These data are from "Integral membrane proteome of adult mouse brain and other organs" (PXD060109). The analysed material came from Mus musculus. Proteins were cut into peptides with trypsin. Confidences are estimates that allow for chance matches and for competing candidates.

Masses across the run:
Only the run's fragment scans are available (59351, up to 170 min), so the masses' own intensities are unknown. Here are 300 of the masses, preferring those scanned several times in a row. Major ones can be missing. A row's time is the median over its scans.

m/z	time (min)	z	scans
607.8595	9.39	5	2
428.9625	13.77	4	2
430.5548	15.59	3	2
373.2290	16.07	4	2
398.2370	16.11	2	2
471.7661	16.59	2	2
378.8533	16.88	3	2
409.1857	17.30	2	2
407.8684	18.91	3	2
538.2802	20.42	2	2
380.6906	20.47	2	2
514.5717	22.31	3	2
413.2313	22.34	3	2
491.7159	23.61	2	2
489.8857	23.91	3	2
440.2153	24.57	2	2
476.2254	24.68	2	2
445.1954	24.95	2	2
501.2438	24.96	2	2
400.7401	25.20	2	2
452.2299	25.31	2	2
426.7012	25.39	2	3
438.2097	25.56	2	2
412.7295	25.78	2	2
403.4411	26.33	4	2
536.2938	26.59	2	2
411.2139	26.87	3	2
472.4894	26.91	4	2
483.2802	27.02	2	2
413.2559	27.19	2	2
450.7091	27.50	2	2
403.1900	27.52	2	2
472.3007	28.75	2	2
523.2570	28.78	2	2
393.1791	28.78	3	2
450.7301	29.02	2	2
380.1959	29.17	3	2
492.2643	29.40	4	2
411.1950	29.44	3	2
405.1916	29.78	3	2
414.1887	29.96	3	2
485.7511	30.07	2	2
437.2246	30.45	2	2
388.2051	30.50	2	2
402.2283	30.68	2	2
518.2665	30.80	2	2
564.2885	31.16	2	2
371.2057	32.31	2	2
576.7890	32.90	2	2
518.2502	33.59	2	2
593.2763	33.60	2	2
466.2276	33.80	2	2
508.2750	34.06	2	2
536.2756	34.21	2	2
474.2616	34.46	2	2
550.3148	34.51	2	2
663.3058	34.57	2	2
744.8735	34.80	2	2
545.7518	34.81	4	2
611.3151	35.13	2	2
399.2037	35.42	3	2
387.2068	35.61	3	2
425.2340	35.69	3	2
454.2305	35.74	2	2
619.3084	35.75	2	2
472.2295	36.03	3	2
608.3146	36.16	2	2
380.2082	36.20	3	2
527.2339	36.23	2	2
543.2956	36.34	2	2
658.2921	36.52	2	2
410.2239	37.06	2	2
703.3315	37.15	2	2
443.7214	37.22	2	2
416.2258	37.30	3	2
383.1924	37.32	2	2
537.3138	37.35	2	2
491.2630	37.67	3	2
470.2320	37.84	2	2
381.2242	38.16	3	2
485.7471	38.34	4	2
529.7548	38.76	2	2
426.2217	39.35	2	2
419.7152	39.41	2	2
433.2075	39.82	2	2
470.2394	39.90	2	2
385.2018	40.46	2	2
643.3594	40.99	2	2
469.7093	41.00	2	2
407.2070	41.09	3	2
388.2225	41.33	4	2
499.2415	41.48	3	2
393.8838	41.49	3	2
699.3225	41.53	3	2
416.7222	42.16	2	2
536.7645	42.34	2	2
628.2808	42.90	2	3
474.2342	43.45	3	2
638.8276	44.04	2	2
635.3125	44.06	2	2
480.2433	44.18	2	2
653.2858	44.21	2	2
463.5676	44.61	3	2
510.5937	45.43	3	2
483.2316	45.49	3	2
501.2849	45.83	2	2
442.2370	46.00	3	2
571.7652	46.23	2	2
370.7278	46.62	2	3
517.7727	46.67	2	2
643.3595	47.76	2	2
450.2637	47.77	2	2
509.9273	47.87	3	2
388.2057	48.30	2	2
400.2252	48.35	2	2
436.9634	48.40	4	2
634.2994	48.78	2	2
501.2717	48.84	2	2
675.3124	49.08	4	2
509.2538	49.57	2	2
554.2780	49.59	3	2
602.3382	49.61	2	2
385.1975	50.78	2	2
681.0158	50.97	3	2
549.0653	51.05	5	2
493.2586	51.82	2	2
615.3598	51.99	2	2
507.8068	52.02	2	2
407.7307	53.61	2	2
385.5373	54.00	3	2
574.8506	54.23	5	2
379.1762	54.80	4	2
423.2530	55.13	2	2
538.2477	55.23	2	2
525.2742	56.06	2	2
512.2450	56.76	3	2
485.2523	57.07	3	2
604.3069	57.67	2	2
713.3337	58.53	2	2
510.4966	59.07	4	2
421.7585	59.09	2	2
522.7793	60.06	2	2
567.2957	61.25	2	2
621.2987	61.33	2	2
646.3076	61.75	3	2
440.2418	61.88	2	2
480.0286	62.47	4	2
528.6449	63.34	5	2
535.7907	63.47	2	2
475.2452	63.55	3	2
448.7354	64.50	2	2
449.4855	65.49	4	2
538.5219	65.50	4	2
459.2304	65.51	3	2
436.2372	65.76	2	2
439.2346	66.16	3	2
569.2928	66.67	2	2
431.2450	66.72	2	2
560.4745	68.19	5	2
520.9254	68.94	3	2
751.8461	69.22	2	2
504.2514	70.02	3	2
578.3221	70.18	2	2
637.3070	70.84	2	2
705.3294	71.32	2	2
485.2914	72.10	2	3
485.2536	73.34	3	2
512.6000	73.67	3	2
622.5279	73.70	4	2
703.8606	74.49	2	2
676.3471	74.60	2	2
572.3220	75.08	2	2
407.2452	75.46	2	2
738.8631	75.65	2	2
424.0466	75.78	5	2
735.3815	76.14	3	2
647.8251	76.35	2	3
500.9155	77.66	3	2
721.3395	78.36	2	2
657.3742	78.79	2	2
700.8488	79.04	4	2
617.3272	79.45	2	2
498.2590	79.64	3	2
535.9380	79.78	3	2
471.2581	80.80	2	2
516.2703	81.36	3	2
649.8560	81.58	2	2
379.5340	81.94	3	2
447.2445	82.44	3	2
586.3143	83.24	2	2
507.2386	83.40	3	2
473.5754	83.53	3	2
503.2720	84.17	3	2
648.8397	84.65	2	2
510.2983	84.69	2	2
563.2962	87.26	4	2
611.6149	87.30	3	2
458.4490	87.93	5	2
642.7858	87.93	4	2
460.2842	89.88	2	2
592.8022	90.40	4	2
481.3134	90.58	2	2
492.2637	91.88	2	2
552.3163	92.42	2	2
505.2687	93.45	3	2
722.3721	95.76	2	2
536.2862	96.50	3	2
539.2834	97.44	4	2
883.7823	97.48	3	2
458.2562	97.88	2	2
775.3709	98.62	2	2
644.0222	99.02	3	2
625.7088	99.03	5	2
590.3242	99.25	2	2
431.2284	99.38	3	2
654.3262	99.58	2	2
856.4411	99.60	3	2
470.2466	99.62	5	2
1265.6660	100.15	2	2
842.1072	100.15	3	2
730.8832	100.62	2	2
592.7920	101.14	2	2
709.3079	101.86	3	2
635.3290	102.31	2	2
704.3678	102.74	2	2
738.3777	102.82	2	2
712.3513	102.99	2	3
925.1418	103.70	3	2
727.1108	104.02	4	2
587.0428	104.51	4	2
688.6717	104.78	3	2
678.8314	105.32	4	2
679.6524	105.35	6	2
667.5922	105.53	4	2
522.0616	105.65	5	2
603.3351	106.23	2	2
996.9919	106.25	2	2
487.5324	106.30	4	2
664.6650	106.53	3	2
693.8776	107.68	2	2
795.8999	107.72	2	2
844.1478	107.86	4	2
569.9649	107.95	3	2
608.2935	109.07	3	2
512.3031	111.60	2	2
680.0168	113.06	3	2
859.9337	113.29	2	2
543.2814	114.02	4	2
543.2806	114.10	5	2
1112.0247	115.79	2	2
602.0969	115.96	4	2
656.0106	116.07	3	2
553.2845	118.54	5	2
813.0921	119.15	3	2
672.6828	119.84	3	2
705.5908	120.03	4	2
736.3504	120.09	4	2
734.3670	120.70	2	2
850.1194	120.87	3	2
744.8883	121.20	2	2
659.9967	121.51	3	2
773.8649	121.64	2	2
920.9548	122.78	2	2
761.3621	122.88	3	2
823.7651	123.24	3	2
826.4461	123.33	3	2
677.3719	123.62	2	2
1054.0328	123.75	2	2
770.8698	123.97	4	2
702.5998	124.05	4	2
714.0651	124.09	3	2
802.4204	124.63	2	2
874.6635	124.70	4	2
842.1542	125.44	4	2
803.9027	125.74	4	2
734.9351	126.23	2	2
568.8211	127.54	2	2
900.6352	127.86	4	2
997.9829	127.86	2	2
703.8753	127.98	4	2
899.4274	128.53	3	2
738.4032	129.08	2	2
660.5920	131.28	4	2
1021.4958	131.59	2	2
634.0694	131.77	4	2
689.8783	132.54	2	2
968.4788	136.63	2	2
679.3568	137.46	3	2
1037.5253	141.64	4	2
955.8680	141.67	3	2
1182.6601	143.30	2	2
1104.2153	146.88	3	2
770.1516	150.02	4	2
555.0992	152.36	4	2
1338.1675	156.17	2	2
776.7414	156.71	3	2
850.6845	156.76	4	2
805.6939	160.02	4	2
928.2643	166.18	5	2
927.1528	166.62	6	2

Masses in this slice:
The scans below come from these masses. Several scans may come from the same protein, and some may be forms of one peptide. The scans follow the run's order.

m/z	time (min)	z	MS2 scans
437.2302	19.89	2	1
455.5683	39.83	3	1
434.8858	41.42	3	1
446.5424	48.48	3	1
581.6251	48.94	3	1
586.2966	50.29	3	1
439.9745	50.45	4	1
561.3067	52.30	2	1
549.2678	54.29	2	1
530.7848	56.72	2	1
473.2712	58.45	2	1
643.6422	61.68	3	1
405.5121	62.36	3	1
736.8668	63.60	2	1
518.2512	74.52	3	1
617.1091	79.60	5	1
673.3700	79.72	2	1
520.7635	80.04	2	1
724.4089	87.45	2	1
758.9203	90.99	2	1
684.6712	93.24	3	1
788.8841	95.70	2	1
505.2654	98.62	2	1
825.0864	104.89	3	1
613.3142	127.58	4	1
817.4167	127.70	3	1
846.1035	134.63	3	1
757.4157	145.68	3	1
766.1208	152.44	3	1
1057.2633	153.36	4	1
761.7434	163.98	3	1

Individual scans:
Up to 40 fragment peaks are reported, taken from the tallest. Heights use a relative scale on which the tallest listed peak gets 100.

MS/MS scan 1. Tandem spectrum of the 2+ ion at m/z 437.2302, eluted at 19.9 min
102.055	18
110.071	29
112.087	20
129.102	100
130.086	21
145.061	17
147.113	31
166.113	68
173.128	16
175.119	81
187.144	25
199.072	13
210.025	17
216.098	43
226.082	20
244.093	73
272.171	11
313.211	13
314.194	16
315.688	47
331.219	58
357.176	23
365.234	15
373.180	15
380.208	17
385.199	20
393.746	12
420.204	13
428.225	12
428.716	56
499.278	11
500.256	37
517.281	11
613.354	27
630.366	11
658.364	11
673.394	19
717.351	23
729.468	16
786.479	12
Assignment: NELADRR
Confidence: very strong, 99%
From: Divergent protein kinase domain 2A (Dipk2a, Q3USZ8)
Peak labels:
E immonium	102.055
R-NH3 immonium	112.087
y1	175.119
a2	216.098
b2-H2O	226.082
b2	244.093
y2-H2O	313.211
y2-NH3	314.194
y5^2	315.688
y2	331.219
b3	357.176
y6^2	380.208
precursor-H2O^2	428.225
precursor-NH3^2	428.716
y4-H2O	499.278
y4-NH3	500.256
y4	517.281
y5	630.366

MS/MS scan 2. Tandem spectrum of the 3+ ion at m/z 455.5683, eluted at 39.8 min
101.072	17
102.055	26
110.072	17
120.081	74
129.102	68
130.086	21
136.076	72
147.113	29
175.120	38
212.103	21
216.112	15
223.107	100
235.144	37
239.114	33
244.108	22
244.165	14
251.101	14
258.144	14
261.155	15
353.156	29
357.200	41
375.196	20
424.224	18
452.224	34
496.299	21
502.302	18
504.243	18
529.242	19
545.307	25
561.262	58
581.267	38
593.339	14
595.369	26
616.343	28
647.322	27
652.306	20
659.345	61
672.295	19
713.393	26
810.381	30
Assignment: THNVEAPNLQNK
Confidence: very strong, 99%
From: Chloride channel accessory 3B (Clca3b, E9PUL3)
Peak labels:
Q immonium	101.072
E immonium	102.055
H immonium	110.072
y1-H2O	129.102
y1-NH3	130.086
y1	147.113
b2	239.114
y2	261.155
b3	353.156
y6^2	357.200
b4	452.224
y4	502.302
b5	581.267
y5	616.343
b6	652.306
y6	713.393

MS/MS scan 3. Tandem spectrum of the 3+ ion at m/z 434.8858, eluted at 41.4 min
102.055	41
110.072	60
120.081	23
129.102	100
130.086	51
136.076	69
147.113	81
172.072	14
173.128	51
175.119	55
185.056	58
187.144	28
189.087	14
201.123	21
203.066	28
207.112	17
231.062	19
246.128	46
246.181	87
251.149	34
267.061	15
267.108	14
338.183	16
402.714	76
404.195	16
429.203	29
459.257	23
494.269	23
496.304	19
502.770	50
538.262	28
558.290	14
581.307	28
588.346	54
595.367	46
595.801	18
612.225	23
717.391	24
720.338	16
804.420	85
Assignment: LHAESPSSGVYR
Confidence: very strong, 99%
From: Immunoglobulin superfamily member 3 (Igsf3, Q6ZQA6)
Peak labels:
E immonium	102.055
H immonium	110.072
Y immonium	136.076
y1	175.119
b2	251.149
y2	338.183
precursor-NH3^3	429.203
y4	494.269
b5	538.262
y5	581.307

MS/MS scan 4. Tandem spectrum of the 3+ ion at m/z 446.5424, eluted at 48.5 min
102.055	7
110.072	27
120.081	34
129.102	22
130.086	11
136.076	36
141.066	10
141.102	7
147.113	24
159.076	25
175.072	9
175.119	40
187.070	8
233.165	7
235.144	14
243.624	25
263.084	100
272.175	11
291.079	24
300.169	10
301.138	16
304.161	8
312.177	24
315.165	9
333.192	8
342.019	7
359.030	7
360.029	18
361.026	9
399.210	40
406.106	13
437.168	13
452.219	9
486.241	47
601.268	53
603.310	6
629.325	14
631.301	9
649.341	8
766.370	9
Assignment: DATFHYGEQAAK
Confidence: strong, 90%
From: Immunoglobulin superfamily member 3 (Igsf3, Q6ZQA6)
Peak labels:
E immonium	102.055
H immonium	110.072
F immonium	120.081
y1-H2O	129.102
y1-NH3	130.086
Y immonium	136.076
y1	147.113
a2	159.076
b2	187.070
y8^2	452.219
y6	603.310
y7	766.370

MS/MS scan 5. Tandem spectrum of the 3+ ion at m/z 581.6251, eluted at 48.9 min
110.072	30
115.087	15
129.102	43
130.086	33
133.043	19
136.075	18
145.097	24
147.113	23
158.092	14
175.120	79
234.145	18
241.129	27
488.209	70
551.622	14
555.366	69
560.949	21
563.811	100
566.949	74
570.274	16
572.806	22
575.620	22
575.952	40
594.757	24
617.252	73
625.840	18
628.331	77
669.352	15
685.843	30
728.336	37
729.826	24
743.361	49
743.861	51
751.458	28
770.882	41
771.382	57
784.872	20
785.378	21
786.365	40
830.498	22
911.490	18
Assignment: TRDDEPTC[Carbamidomethyl]GRPLGIR
Confidence: very strong, 99%
From: Adipocyte plasma membrane-associated protein (Apmap, Q9D7N9)
Peak labels:
C(cam) immonium	133.043
y1-NH3	158.092
y1	175.120
b2-NH3	241.129
b4	488.209
y5	555.366
y10^2	563.811
precursor-H2O^3	575.620
precursor-NH3^3	575.952
b10^2	594.757
b5	617.252
y11^2	628.331
y12^2	685.843
b13^2	728.336
y13^2	743.361
y13^2 M+1	743.861
y7-NH3	751.458
b14^2	784.872
b14^2 M+1	785.378
y8-NH3	911.490

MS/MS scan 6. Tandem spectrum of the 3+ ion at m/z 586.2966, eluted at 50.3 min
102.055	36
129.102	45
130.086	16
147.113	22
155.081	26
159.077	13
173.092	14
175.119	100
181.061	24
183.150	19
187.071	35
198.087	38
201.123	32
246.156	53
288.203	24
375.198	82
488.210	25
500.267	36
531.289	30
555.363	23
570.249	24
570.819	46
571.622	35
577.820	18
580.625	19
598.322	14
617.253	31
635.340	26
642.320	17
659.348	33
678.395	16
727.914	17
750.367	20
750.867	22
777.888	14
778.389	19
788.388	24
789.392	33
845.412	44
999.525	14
Assignment: TRDDEPTC[Carbamidomethyl]GR[Methyl]PLGIR
Confidence: very weak, 35%
From: Adipocyte plasma membrane-associated protein (Apmap, Q9D7N9), if the peptide is right
Peak labels:
E immonium	102.055
y1	175.119
y2	288.203
b4	488.210
y5	555.363
y10^2	570.819
precursor-NH3^3	580.625
b5	617.253
y11^2	635.340
y13^2	750.367
y13^2 M+1	750.867

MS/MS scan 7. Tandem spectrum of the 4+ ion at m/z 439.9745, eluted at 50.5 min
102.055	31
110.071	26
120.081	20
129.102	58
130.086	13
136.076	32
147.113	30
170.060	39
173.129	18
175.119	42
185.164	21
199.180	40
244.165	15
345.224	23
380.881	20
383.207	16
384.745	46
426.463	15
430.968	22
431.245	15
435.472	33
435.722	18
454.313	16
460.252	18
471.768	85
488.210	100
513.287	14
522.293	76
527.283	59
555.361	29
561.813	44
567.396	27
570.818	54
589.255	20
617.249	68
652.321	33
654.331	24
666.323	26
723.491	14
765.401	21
Compared with scan 5, this peptide measures about 14.02 Da heavier. The peaks in common include that scan's b4, b5, y1 and y5. Moved by the same mass, divided by the ion's charge: that scan's y10^2 to 570.818.
Assignment: TRDDEPTC[Propionamide]GRPLGIR
Confidence: strong, 90%
From: Adipocyte plasma membrane-associated protein (Apmap, Q9D7N9)
Peak labels:
E immonium	102.055
y1	175.119
y3	345.224
y10^3	380.881
y7^2	384.745
precursor-H2O^4	435.472
precursor-NH3^4	435.722
y8^2	471.768
b4	488.210
y9-H2O^2	513.287
y9^2	522.293
y5	555.361
y10-H2O^2	561.813
y10^2	570.818
a5	589.255
b5	617.249

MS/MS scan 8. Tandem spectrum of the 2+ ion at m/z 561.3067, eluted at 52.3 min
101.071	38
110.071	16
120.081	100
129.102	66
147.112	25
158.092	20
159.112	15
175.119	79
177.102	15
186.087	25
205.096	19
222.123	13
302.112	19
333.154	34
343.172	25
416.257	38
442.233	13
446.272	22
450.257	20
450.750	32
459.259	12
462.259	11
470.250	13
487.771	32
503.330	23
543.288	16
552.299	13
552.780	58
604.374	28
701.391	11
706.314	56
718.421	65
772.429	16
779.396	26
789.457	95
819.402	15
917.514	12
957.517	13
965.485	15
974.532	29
Assignment: FGQANTSLKR
Confidence: very strong, 99%
From: Long-chain-fatty-acid--CoA ligase 1 (Acsl1, P41216)
Peak labels:
Q immonium	101.071
F immonium	120.081
y1-NH3	158.092
y1	175.119
a2	177.102
internal GQ	186.087
b2	205.096
b3	333.154
y8-H2O^2	450.257
y8-NH3^2	450.750
y8^2	459.259
y9^2	487.771
y4	503.330
precursor-H2O^2	552.299
y5	604.374
y6-NH3	701.391
b7	706.314
y6	718.421
y7-NH3	772.429
y7	789.457
b8	819.402
y8	917.514
y9-NH3	957.517
y9	974.532

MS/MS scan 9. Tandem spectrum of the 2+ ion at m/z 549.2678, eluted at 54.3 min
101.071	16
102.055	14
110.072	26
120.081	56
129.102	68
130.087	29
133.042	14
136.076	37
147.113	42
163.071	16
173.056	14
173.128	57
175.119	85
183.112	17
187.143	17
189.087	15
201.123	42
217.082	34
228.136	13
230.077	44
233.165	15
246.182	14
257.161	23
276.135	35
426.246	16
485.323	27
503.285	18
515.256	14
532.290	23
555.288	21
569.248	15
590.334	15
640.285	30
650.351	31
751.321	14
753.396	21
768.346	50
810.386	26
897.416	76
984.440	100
Assignment: ISSC[Carbamidomethyl]FQEVK
Confidence: very strong, 99%
From: Chloride channel accessory 3B (Clca3b, E9PUL3)
Peak labels:
Q immonium	101.071
E immonium	102.055
F immonium	120.081
y1-H2O	129.102
y1-NH3	130.087
C(cam) immonium	133.042
y1	147.113
a2	173.128
b2-H2O	183.112
b2	201.123
y2	246.182
internal FQ	276.135
y4	503.285
y5	650.351
y6	810.386
y7	897.416
y8	984.440
Probably mixed in: DGGVQAC[Carbamidomethyl]FSR (2+, m/z 548.75): b2 173.056, y1 175.119, b3 230.077, y4 569.248, y5 640.285, y6 768.346

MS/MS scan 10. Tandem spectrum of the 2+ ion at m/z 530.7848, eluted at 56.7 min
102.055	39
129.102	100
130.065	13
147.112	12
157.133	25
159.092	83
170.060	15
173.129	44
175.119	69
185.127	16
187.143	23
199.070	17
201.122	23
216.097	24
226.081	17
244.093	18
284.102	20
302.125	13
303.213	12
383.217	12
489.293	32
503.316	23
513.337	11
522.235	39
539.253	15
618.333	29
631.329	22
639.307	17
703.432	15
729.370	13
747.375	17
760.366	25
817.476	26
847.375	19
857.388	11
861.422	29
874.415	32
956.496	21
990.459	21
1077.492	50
Assignment: NENSLAATLK
Confidence: strong, 90%
From: Vacuolar ATPase assembly integral membrane protein Vma21 (Vma21, Q78T54)
Peak labels:
E immonium	102.055
y1-H2O	129.102
y1	147.112
a2	216.097
b2-H2O	226.081
b2	244.093
y5	503.316
y7	703.432
y8	817.476
Probably mixed in: KAISISENEEWKR (3+, m/z 530.61): y1 175.119, y2 303.213, y3 489.293, b5 513.337, y4 618.333, y5 747.375, y6 861.422, y7 990.459, y8 1077.492

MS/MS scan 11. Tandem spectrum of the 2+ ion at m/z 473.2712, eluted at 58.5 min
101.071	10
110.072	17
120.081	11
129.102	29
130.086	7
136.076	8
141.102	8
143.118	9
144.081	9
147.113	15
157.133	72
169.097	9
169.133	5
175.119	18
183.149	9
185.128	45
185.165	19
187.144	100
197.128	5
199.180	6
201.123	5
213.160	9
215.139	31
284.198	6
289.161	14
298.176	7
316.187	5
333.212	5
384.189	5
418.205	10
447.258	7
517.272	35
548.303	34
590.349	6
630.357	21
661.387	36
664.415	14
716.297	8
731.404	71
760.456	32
Assignment: TLTLVENR
Confidence: very strong, 99%
From: Immunoglobulin superfamily member 3 (Igsf3, Q6ZQA6)
Peak labels:
y1	175.119
internal LV-CO	185.165
a2	187.144
b2-H2O	197.128
internal LV	213.160
b2	215.139
y2	289.161
b3-H2O	298.176
b3	316.187
y3	418.205
y4	517.272
y5	630.357
y6	731.404
Probably mixed in: ALVITNSVK (2+, m/z 472.79): y1 147.113, b2 185.128, b3 284.198, y3 333.212, y4 447.258, y5 548.303, y6 661.387, y7 760.456

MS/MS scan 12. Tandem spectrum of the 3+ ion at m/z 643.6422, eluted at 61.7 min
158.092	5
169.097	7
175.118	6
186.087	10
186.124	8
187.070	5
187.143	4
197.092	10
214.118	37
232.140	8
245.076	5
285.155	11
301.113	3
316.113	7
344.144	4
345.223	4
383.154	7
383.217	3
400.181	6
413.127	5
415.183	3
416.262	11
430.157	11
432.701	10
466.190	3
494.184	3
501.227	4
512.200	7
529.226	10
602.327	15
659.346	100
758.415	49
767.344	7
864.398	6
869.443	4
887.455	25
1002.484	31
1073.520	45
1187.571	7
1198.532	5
Assignment: LTSGGSFTVSGAPPDGDHAR
Confidence: weak, 60%
From: Chloride channel accessory 3B (Clca3b, E9PUL3), if the peptide is right
Peak labels:
y1-NH3	158.092
y1	175.118
a2	187.143
y3	383.217
y8^2	432.701
y7	767.344
y8	864.398
Probably mixed in: VNADEVGGEALGR (2+, m/z 643.82): b2 214.118, y2 232.140, b3 285.155, y3 345.223, b4 400.181, y4 416.262, b5 529.226, y6 602.327, y7 659.346, y8 758.415, y9 887.455, y10 1002.484, y11 1073.520, y12 1187.571

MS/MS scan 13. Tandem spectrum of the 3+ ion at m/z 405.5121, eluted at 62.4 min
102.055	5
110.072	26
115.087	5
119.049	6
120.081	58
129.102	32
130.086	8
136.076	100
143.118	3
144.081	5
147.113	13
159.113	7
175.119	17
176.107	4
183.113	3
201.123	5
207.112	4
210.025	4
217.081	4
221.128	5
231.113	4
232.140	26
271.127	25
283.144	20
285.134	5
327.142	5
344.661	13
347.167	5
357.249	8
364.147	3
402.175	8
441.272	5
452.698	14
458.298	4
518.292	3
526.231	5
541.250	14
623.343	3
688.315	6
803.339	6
Assignment: YFTDFHGN[Deamidated]GR
Confidence: very strong, 99%
From: Chloride channel accessory 3B (Clca3b, E9PUL3)
Peak labels:
H immonium	110.072
F immonium	120.081
Y immonium	136.076
y1	175.119
internal TD	217.081
y2	232.140
y5^2	271.127
a2	283.144
internal FH	285.134
y6^2	344.661
y3	347.167
internal FTD	364.147
y7^2	402.175
y8^2	452.698
y9^2	526.231
y5	541.250
y6	688.315
y7	803.339

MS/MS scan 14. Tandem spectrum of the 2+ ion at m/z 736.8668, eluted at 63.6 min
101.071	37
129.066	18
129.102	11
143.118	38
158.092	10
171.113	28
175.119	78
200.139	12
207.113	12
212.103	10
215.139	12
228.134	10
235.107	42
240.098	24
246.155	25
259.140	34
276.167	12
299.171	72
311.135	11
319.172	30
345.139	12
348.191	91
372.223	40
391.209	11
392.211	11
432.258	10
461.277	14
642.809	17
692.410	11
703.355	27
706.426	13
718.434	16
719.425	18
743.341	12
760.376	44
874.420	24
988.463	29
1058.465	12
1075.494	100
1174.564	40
Assignment: GIQVSNNGPC[Propionamide]LGSR
Confidence: moderate, 75%
From: Long-chain-fatty-acid--CoA ligase 1 (Acsl1, P41216), if the peptide is right
Peak labels:
Q immonium	101.071
a2	143.118
y1-NH3	158.092
b2	171.113
y1	175.119
internal QV-CO	200.139
internal QV	228.134
b3	299.171
y3	319.172
y4	432.258
y12-H2O^2	642.809
y6	703.355
y7	760.376
y8	874.420
y9	988.463
y10-NH3	1058.465
y10	1075.494
y11	1174.564

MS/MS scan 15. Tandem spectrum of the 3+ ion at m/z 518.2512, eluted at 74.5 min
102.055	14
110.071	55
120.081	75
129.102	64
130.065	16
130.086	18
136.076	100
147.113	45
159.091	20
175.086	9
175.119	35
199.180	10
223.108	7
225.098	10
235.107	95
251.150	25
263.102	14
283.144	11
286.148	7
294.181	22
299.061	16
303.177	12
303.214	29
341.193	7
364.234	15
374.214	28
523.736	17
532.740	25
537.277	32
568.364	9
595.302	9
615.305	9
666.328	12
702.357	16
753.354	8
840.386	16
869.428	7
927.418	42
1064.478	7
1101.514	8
Assignment: DFILHSSSEYAQR
Confidence: very strong, 99%
From: Immunoglobulin superfamily member 3 (Igsf3, Q6ZQA6)
Peak labels:
E immonium	102.055
H immonium	110.071
F immonium	120.081
Y immonium	136.076
y1	175.119
internal HS	225.098
a2	235.107
internal LH	251.150
b2	263.102
y2-NH3	286.148
y2	303.177
internal ILH	364.234
y3	374.214
y9-H2O^2	523.736
y9^2	532.740
y4	537.277
y5	666.328
y6	753.354
y7	840.386
y8	927.418
y9	1064.478

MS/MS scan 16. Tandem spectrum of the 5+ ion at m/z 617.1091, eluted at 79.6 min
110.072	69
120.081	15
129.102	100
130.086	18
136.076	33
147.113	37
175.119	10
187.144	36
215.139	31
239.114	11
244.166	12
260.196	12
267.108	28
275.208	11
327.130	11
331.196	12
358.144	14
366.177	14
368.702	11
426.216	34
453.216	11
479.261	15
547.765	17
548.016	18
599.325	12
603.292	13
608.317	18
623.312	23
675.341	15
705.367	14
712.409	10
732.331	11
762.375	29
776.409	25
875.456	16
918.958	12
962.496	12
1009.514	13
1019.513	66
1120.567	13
Assignment: HEVLKEN[Deamidated]GVTHPIDYHTTDYVDEIKK
Confidence: strong, 90%
From: Synaptic vesicle membrane protein VAT-1 homolog (Vat1, Q62465)
Peak labels:
H immonium	110.072
y1-H2O	129.102
y1-NH3	130.086
Y immonium	136.076
y1	147.113
a2	239.114
b2	267.108
y2	275.208
b3	366.177
b6^2	368.702
b7^2	426.216
b4	479.261
b11^2	623.312
y15^2	918.958
y8	1009.514

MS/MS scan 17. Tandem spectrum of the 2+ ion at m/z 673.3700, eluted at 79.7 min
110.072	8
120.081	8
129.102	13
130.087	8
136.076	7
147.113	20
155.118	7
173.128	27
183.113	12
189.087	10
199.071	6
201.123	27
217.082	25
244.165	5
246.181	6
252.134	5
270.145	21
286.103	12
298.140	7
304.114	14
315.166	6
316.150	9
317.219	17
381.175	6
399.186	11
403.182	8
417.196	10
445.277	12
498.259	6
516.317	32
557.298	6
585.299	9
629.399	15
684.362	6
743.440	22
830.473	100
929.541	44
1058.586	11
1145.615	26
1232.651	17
Assignment: LSSEVSNIAQAVK
Confidence: very strong, 99%
From: Chloride channel accessory 3B (Clca3b, E9PUL3)
Peak labels:
y1-H2O	129.102
y1-NH3	130.087
y1	147.113
a2	173.128
b2-H2O	183.113
internal SE-CO	189.087
internal SE-H2O	199.071
b2	201.123
internal SE	217.082
y2	246.181
b3-H2O	270.145
internal SSE-H2O	286.103
internal SEV-H2O	298.140
internal SSE	304.114
internal SNI	315.166
internal SEV	316.150
y3	317.219
b4-H2O	399.186
internal SSEV	403.182
b4	417.196
y4	445.277
b5-H2O	498.259
y5	516.317
y6	629.399
y7	743.440
y8	830.473
y9	929.541
y10	1058.586
y11	1145.615
y12	1232.651

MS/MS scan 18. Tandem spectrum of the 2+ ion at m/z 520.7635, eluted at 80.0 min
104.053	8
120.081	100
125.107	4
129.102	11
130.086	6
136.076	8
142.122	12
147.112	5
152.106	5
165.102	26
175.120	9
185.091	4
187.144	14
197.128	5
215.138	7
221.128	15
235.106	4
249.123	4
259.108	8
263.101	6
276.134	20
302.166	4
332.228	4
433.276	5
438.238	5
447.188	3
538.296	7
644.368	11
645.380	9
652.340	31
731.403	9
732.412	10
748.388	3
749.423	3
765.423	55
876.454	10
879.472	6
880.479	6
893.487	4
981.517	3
Assignment: SGMLSYGLGR
Confidence: strong, 90%
From: Lipid transferase CIDEB (Cideb, O70303)
Peak labels:
M immonium	104.053
Y immonium	136.076
y1	175.120
y6	652.340
y7-NH3	748.388
y7	765.423
Probably mixed in: LTFDTTFSPNTGKK (3+, m/z 519.60): y1 147.112, b2 215.138, y3 332.228, y4 433.276, y6 644.368, y7 731.403

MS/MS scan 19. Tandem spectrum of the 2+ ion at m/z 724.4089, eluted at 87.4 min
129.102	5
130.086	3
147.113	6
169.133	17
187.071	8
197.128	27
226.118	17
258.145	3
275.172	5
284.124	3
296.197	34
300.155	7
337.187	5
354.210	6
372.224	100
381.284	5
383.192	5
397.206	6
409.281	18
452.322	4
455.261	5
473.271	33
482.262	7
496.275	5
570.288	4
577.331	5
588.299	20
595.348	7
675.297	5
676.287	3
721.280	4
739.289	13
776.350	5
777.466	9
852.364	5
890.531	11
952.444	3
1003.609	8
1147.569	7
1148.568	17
Assignment: GATSQLLTVTVTTR
Confidence: weak, 60%
From: Chloride channel accessory 3B (Clca3b, E9PUL3), if the peptide is right
Peak labels:
y5	577.331
y8	890.531
y9	1003.609

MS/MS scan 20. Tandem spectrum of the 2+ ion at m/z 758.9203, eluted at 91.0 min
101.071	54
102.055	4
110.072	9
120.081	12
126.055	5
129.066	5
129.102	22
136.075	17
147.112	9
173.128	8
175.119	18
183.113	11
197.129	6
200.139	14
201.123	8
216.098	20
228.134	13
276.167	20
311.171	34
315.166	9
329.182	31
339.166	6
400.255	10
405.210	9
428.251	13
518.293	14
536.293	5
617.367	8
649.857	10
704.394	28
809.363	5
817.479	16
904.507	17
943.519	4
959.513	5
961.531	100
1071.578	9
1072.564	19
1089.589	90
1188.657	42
Assignment: LSQVQGSLSVLETR
Confidence: very strong, 99%
From: Immunoglobulin superfamily member 3 (Igsf3, Q6ZQA6)
Peak labels:
Q immonium	101.071
E immonium	102.055
a2	173.128
y1	175.119
b2-H2O	183.113
internal QV-CO	200.139
b2	201.123
internal SQ	216.098
internal QV	228.134
y2	276.167
b3-H2O	311.171
internal SQV	315.166
b3	329.182
a4	400.255
y3	405.210
b4	428.251
y4	518.293
y10-H2O^2	536.293
y5	617.367
y12-H2O^2	649.857
y6	704.394
y7	817.479
y8	904.507
y9-H2O	943.519
y9	961.531
y10-H2O	1071.578
y10-NH3	1072.564
y10	1089.589
y11	1188.657

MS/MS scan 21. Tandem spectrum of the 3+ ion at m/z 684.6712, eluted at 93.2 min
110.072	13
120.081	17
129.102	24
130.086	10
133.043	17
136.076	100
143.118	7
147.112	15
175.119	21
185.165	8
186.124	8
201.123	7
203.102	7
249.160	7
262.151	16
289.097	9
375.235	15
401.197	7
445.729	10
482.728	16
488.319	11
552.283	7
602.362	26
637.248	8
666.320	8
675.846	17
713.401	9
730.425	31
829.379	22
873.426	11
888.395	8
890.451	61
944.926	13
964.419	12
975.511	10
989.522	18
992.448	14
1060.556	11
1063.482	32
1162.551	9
Assignment: VTVDHNYYAVC[Carbamidomethyl]QNLLSR
Confidence: very strong, 99%
From: Divergent protein kinase domain 2A (Dipk2a, Q3USZ8)
Peak labels:
H immonium	110.072
C(cam) immonium	133.043
Y immonium	136.076
y1	175.119
b2	201.123
y2	262.151
internal C[Carbamidomethyl]Q	289.097
y3	375.235
y7^2	445.729
y4	488.319
y5	602.362
b6	666.320
y6	730.425
b7	829.379
y7-NH3	873.426
y7	890.451
y8	989.522
b8	992.448
y9	1060.556
b9	1063.482
b10	1162.551

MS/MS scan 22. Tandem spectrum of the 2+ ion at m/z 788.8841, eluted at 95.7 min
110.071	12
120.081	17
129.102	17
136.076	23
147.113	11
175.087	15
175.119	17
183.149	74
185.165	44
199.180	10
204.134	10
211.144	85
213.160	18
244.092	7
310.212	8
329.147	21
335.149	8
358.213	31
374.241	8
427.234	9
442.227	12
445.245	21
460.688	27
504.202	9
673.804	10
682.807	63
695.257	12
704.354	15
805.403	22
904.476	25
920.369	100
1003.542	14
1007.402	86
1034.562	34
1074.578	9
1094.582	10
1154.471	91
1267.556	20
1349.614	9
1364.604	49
Assignment: unknown

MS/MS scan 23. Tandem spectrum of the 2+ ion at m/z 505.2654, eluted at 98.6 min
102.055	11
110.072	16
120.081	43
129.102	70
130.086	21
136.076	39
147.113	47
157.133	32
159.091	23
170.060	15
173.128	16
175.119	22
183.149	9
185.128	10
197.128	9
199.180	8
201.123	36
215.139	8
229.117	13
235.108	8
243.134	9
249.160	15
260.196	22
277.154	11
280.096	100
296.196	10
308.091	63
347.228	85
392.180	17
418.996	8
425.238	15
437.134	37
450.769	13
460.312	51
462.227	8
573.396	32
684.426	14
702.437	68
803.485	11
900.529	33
Assignment: C[Trioxidation]GVEIISLK
Confidence: strong, 85%
From: Long-chain-fatty-acid--CoA ligase 1 (Acsl1, P41216)
Peak labels:
E immonium	102.055
y1-H2O	129.102
y1-NH3	130.086
y1	147.113
internal IS-CO	173.128
internal IS	201.123
internal EI-CO	215.139
internal VE	229.117
internal EI	243.134
y2	260.196
a3	280.096
b3	308.091
y3	347.228
b4	437.134
y4	460.312
y5	573.396
y6-H2O	684.426
y6	702.437

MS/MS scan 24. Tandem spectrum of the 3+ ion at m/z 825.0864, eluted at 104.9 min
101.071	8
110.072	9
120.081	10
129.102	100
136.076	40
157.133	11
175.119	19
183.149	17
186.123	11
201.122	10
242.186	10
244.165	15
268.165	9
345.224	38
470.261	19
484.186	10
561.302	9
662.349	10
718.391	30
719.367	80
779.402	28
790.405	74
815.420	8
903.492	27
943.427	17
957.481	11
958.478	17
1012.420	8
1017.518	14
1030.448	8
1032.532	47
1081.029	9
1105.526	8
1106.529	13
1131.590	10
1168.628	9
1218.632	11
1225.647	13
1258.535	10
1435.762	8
Assignment: unknown

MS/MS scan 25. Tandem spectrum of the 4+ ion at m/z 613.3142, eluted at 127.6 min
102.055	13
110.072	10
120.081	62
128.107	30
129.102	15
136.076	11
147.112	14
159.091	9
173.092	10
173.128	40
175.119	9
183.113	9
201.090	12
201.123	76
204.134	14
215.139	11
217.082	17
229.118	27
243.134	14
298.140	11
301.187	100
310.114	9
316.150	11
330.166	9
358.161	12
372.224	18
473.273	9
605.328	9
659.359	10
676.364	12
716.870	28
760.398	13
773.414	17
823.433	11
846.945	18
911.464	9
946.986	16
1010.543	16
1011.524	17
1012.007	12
Assignment: VTDLEAEFIGDHIHLTWTAPGK
Confidence: very strong, 99%
From: Chloride channel accessory 3B (Clca3b, E9PUL3)
Peak labels:
E immonium	102.055
H immonium	110.072
F immonium	120.081
y1-H2O	129.102
y1	147.112
W immonium	159.091
internal TA	173.092
a2	173.128
b2-H2O	183.113
b2	201.123
y2	204.134
internal LT	215.139
internal TD	217.082
internal DL	229.118
internal LE	243.134
b3-H2O	298.140
y3	301.187
internal GDH	310.114
b3	316.150
internal TDL	330.166
internal DLE	358.161
y4	372.224
y5	473.273
y13^2	716.870
y7	760.398
y14^2	773.414
y15^2	846.945
y16^2	911.464
y17^2	946.986
y9	1010.543

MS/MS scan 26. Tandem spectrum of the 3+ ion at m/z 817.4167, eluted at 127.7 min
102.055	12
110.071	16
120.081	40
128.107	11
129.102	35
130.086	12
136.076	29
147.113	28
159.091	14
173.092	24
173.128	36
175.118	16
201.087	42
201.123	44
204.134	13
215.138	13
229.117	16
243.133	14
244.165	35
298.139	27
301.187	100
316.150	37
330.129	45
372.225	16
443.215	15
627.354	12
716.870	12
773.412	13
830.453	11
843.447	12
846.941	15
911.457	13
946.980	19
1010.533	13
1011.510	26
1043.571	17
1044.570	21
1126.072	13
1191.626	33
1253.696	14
Same neutral mass as scan 25, at another charge and at about the same time. Shared peaks include scan 25's y3, y4, y9, y13^2, y14^2, y15^2, y16^2 and y17^2.
Assignment: VTDLEAEFIGDHIHLTWTAPGK
Confidence: very strong, 99%
From: Chloride channel accessory 3B (Clca3b, E9PUL3)
Peak labels:
E immonium	102.055
H immonium	110.071
F immonium	120.081
y1-H2O	129.102
y1-NH3	130.086
y1	147.113
W immonium	159.091
internal TA	173.092
a2	173.128
internal EA	201.087
b2	201.123
y2	204.134
internal LT	215.138
internal DL	229.117
internal LE	243.133
b3-H2O	298.139
y3	301.187
b3	316.150
internal EAE	330.129
y4	372.225
internal LEAE	443.215
y13^2	716.870
y14^2	773.412
y15^2	846.941
y16^2	911.457
y17^2	946.980
y9	1010.533
y18^2	1011.510

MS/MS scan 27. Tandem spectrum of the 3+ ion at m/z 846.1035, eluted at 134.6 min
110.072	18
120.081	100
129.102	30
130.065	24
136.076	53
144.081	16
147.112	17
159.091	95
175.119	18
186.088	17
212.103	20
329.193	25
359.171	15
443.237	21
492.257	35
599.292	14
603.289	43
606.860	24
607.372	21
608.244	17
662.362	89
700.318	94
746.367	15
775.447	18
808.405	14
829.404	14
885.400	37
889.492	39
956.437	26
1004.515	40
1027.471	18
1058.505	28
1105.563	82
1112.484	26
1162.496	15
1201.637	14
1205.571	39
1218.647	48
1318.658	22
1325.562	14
Assignment: GQYIHFTPNFLLTDNLGIYGPR
Confidence: very strong, 99%
From: Chloride channel accessory 3B (Clca3b, E9PUL3)
Peak labels:
H immonium	110.072
F immonium	120.081
Y immonium	136.076
y1	175.119
b2	186.088
internal PN	212.103
y3	329.193
internal PNF	359.171
y4	492.257
b5	599.292
b10^2	603.289
y6	662.362
b6	746.367
y7	775.447
b7-H2O	829.404
y8	889.492
y9	1004.515
b9	1058.505
y10	1105.563
b10	1205.571
y11	1218.647
b11	1318.658

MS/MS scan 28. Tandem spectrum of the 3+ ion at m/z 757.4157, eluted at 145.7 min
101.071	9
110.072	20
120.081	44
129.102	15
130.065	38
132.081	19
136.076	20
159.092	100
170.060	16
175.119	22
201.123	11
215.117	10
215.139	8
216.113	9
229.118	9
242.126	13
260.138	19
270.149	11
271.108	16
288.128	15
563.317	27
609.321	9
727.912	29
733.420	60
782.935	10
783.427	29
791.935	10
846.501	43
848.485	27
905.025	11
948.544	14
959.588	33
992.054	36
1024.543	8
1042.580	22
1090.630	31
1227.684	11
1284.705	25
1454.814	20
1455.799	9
Assignment: WTSSLLQGLGHMLLGISSTLR
Confidence: very strong, 99%
From: Lipid transferase CIDEB (Cideb, O70303)
Peak labels:
Q immonium	101.071
H immonium	110.072
W immonium	159.092
y1	175.119
internal SL	201.123
internal TL	215.139
a2	260.138
y5	563.317
y14^2	727.912
y7	733.420
y15-H2O^2	782.935
y15-NH3^2	783.427
y15^2	791.935
y8	846.501
y16^2	848.485
y17^2	905.025
y18^2	948.544
y9	959.588
y19^2	992.054
y20^2	1042.580
y10	1090.630
y11	1227.684
y12	1284.705
y14	1454.814

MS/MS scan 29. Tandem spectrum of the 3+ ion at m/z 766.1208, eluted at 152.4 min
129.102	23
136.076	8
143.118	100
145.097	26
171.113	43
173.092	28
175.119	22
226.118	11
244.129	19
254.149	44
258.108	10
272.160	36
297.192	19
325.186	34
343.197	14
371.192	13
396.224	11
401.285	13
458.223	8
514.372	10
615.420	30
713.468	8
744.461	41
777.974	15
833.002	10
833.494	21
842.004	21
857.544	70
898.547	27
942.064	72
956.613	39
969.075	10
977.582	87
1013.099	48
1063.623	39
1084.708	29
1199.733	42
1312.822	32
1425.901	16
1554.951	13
Assignment: GLTAASLQELLDKVLETLLLR
Confidence: very strong, 99%
From: Lipid transferase CIDEB (Cideb, O70303)
Peak labels:
a2	143.118
internal TA-CO	145.097
b2	171.113
internal TA	173.092
y1	175.119
internal DK	244.129
b3-H2O	254.149
internal QE	258.108
b3	272.160
b4-H2O	325.186
b4	343.197
internal LQE	371.192
b5-H2O	396.224
y3	401.285
internal SLQE	458.223
y4	514.372
y5	615.420
y6	744.461
y13^2	777.974
y14-H2O^2	833.002
y14-NH3^2	833.494
y14^2	842.004
y7	857.544
y15^2	898.547
y16^2	942.064
y8	956.613
y17-NH3^2	969.075
y17^2	977.582
y18^2	1013.099
y19^2	1063.623
y9	1084.708
y10	1199.733
y11	1312.822
y12	1425.901
y13	1554.951

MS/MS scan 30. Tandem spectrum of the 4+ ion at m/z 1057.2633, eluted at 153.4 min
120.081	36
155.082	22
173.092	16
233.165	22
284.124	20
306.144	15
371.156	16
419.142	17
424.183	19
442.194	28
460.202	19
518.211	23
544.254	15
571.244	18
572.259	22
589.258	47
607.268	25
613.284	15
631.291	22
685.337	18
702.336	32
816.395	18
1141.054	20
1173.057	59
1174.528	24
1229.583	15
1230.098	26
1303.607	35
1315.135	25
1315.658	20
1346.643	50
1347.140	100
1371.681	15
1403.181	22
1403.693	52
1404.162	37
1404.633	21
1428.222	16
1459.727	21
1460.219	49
Assignment: ATESAFIASTDDVLISFLPLAHM[Oxidation]FETVVEC[Carbamidomethyl]VMLC[Carbamidomethyl]HGAK
Confidence: strong, 85%
From: Long-chain-fatty-acid--CoA ligase 1 (Acsl1, P41216)
Peak labels:
F immonium	120.081
b2-H2O	155.082
b2	173.092
b3-H2O	284.124
internal SAF	306.144
b4-H2O	371.156
internal STDD	419.142
b5-H2O	442.194
b5	460.202
y5	572.259
b6-H2O	589.258
b6	607.268
y6	685.337
b7-H2O	702.336
y7	816.395
y20-CH4SO^2	1141.054
y20^2	1173.057
y21^2	1229.583
y11	1303.607
y23^2	1346.643
y23^2 M+1	1347.140
y24^2	1403.181
b14-H2O	1403.693
y25^2	1459.727
y25^2 M+1	1460.219

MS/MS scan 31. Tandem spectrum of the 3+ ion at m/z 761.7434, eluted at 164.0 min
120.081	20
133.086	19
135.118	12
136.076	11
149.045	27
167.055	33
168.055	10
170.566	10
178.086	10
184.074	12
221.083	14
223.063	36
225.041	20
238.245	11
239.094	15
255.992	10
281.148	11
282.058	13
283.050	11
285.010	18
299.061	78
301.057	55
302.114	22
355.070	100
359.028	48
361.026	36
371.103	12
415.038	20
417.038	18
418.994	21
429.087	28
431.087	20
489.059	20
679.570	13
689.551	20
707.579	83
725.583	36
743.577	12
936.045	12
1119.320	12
Assignment: no peptide assigned

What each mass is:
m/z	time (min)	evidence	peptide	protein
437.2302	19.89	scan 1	NELADRR	Dipk2a
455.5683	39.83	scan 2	THNVEAPNLQNK	Clca3b
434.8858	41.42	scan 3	LHAESPSSGVYR	Igsf3
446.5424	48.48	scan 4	DATFHYGEQAAK	Igsf3
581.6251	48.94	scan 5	TRDDEPTC[Carbamidomethyl]GRPLGIR	Apmap
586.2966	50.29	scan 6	TRDDEPTC[Carbamidomethyl]GR[Methyl]PLGIR (only a guess)	Apmap, if the peptide is right
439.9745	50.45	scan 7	TRDDEPTC[Propionamide]GRPLGIR	Apmap
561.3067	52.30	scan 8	FGQANTSLKR	Acsl1
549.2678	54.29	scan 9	ISSC[Carbamidomethyl]FQEVK	Clca3b
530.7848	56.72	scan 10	NENSLAATLK	Vma21
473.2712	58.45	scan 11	TLTLVENR	Igsf3
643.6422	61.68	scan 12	LTSGGSFTVSGAPPDGDHAR (uncertain)	Clca3b, if the peptide is right
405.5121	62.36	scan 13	YFTDFHGN[Deamidated]GR	Clca3b
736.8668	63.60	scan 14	GIQVSNNGPC[Propionamide]LGSR (uncertain)	Acsl1, if the peptide is right
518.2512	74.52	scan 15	DFILHSSSEYAQR	Igsf3
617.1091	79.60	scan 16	HEVLKEN[Deamidated]GVTHPIDYHTTDYVDEIKK	Vat1
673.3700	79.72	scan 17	LSSEVSNIAQAVK	Clca3b
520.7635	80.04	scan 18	SGMLSYGLGR	Cideb
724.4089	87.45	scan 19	GATSQLLTVTVTTR (uncertain)	Clca3b, if the peptide is right
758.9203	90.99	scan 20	LSQVQGSLSVLETR	Igsf3
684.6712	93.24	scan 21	VTVDHNYYAVC[Carbamidomethyl]QNLLSR	Dipk2a
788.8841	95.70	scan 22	unknown	-
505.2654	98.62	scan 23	C[Trioxidation]GVEIISLK	Acsl1
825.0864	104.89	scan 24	unknown	-
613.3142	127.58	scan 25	VTDLEAEFIGDHIHLTWTAPGK	Clca3b
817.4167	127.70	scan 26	VTDLEAEFIGDHIHLTWTAPGK	Clca3b
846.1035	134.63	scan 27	GQYIHFTPNFLLTDNLGIYGPR	Clca3b
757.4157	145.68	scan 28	WTSSLLQGLGHMLLGISSTLR	Cideb
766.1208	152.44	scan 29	GLTAASLQELLDKVLETLLLR	Cideb
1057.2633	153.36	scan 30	ATESAFIASTDDVLISFLPLAHM[Oxidation]FETVVEC[Carbamidomethyl]VMLC[Carbamidomethyl]HGAK	Acsl1
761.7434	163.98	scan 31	unknown	-

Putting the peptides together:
- Scans 1 and 21: 2 peptides of Divergent protein kinase domain 2A (Dipk2a, Q3USZ8). These scans cover residues 42-48 and 354-370 of its 430 residues.
- Scans 2, 9, 13, 17, 25, 26 and 27: 6 peptides of Chloride channel accessory 3B (Clca3b, E9PUL3). These scans cover residues 128-149, 254-265, 424-432, 671-680, 765-786 and 860-872 of its 1044 residues. Scans 12 and 19 may belong here too.
- Scans 3, 4, 11, 15 and 20: 5 peptides of Immunoglobulin superfamily member 3 (Igsf3, Q6ZQA6). These scans cover residues 201-213, 688-695, 819-832, 873-884 and 891-902 of its 1194 residues.
- Scans 8, 23 and 30: 3 peptides of Long-chain-fatty-acid--CoA ligase 1 (Acsl1, P41216). These scans cover residues 242-250, 304-341 and 379-388 of its 699 residues. Scan 14 may belong here too.
- Scans 18, 28 and 29: 3 peptides of Lipid transferase CIDEB (Cideb, O70303). These scans cover residues 50-70, 112-121 and 180-200 of its 219 residues.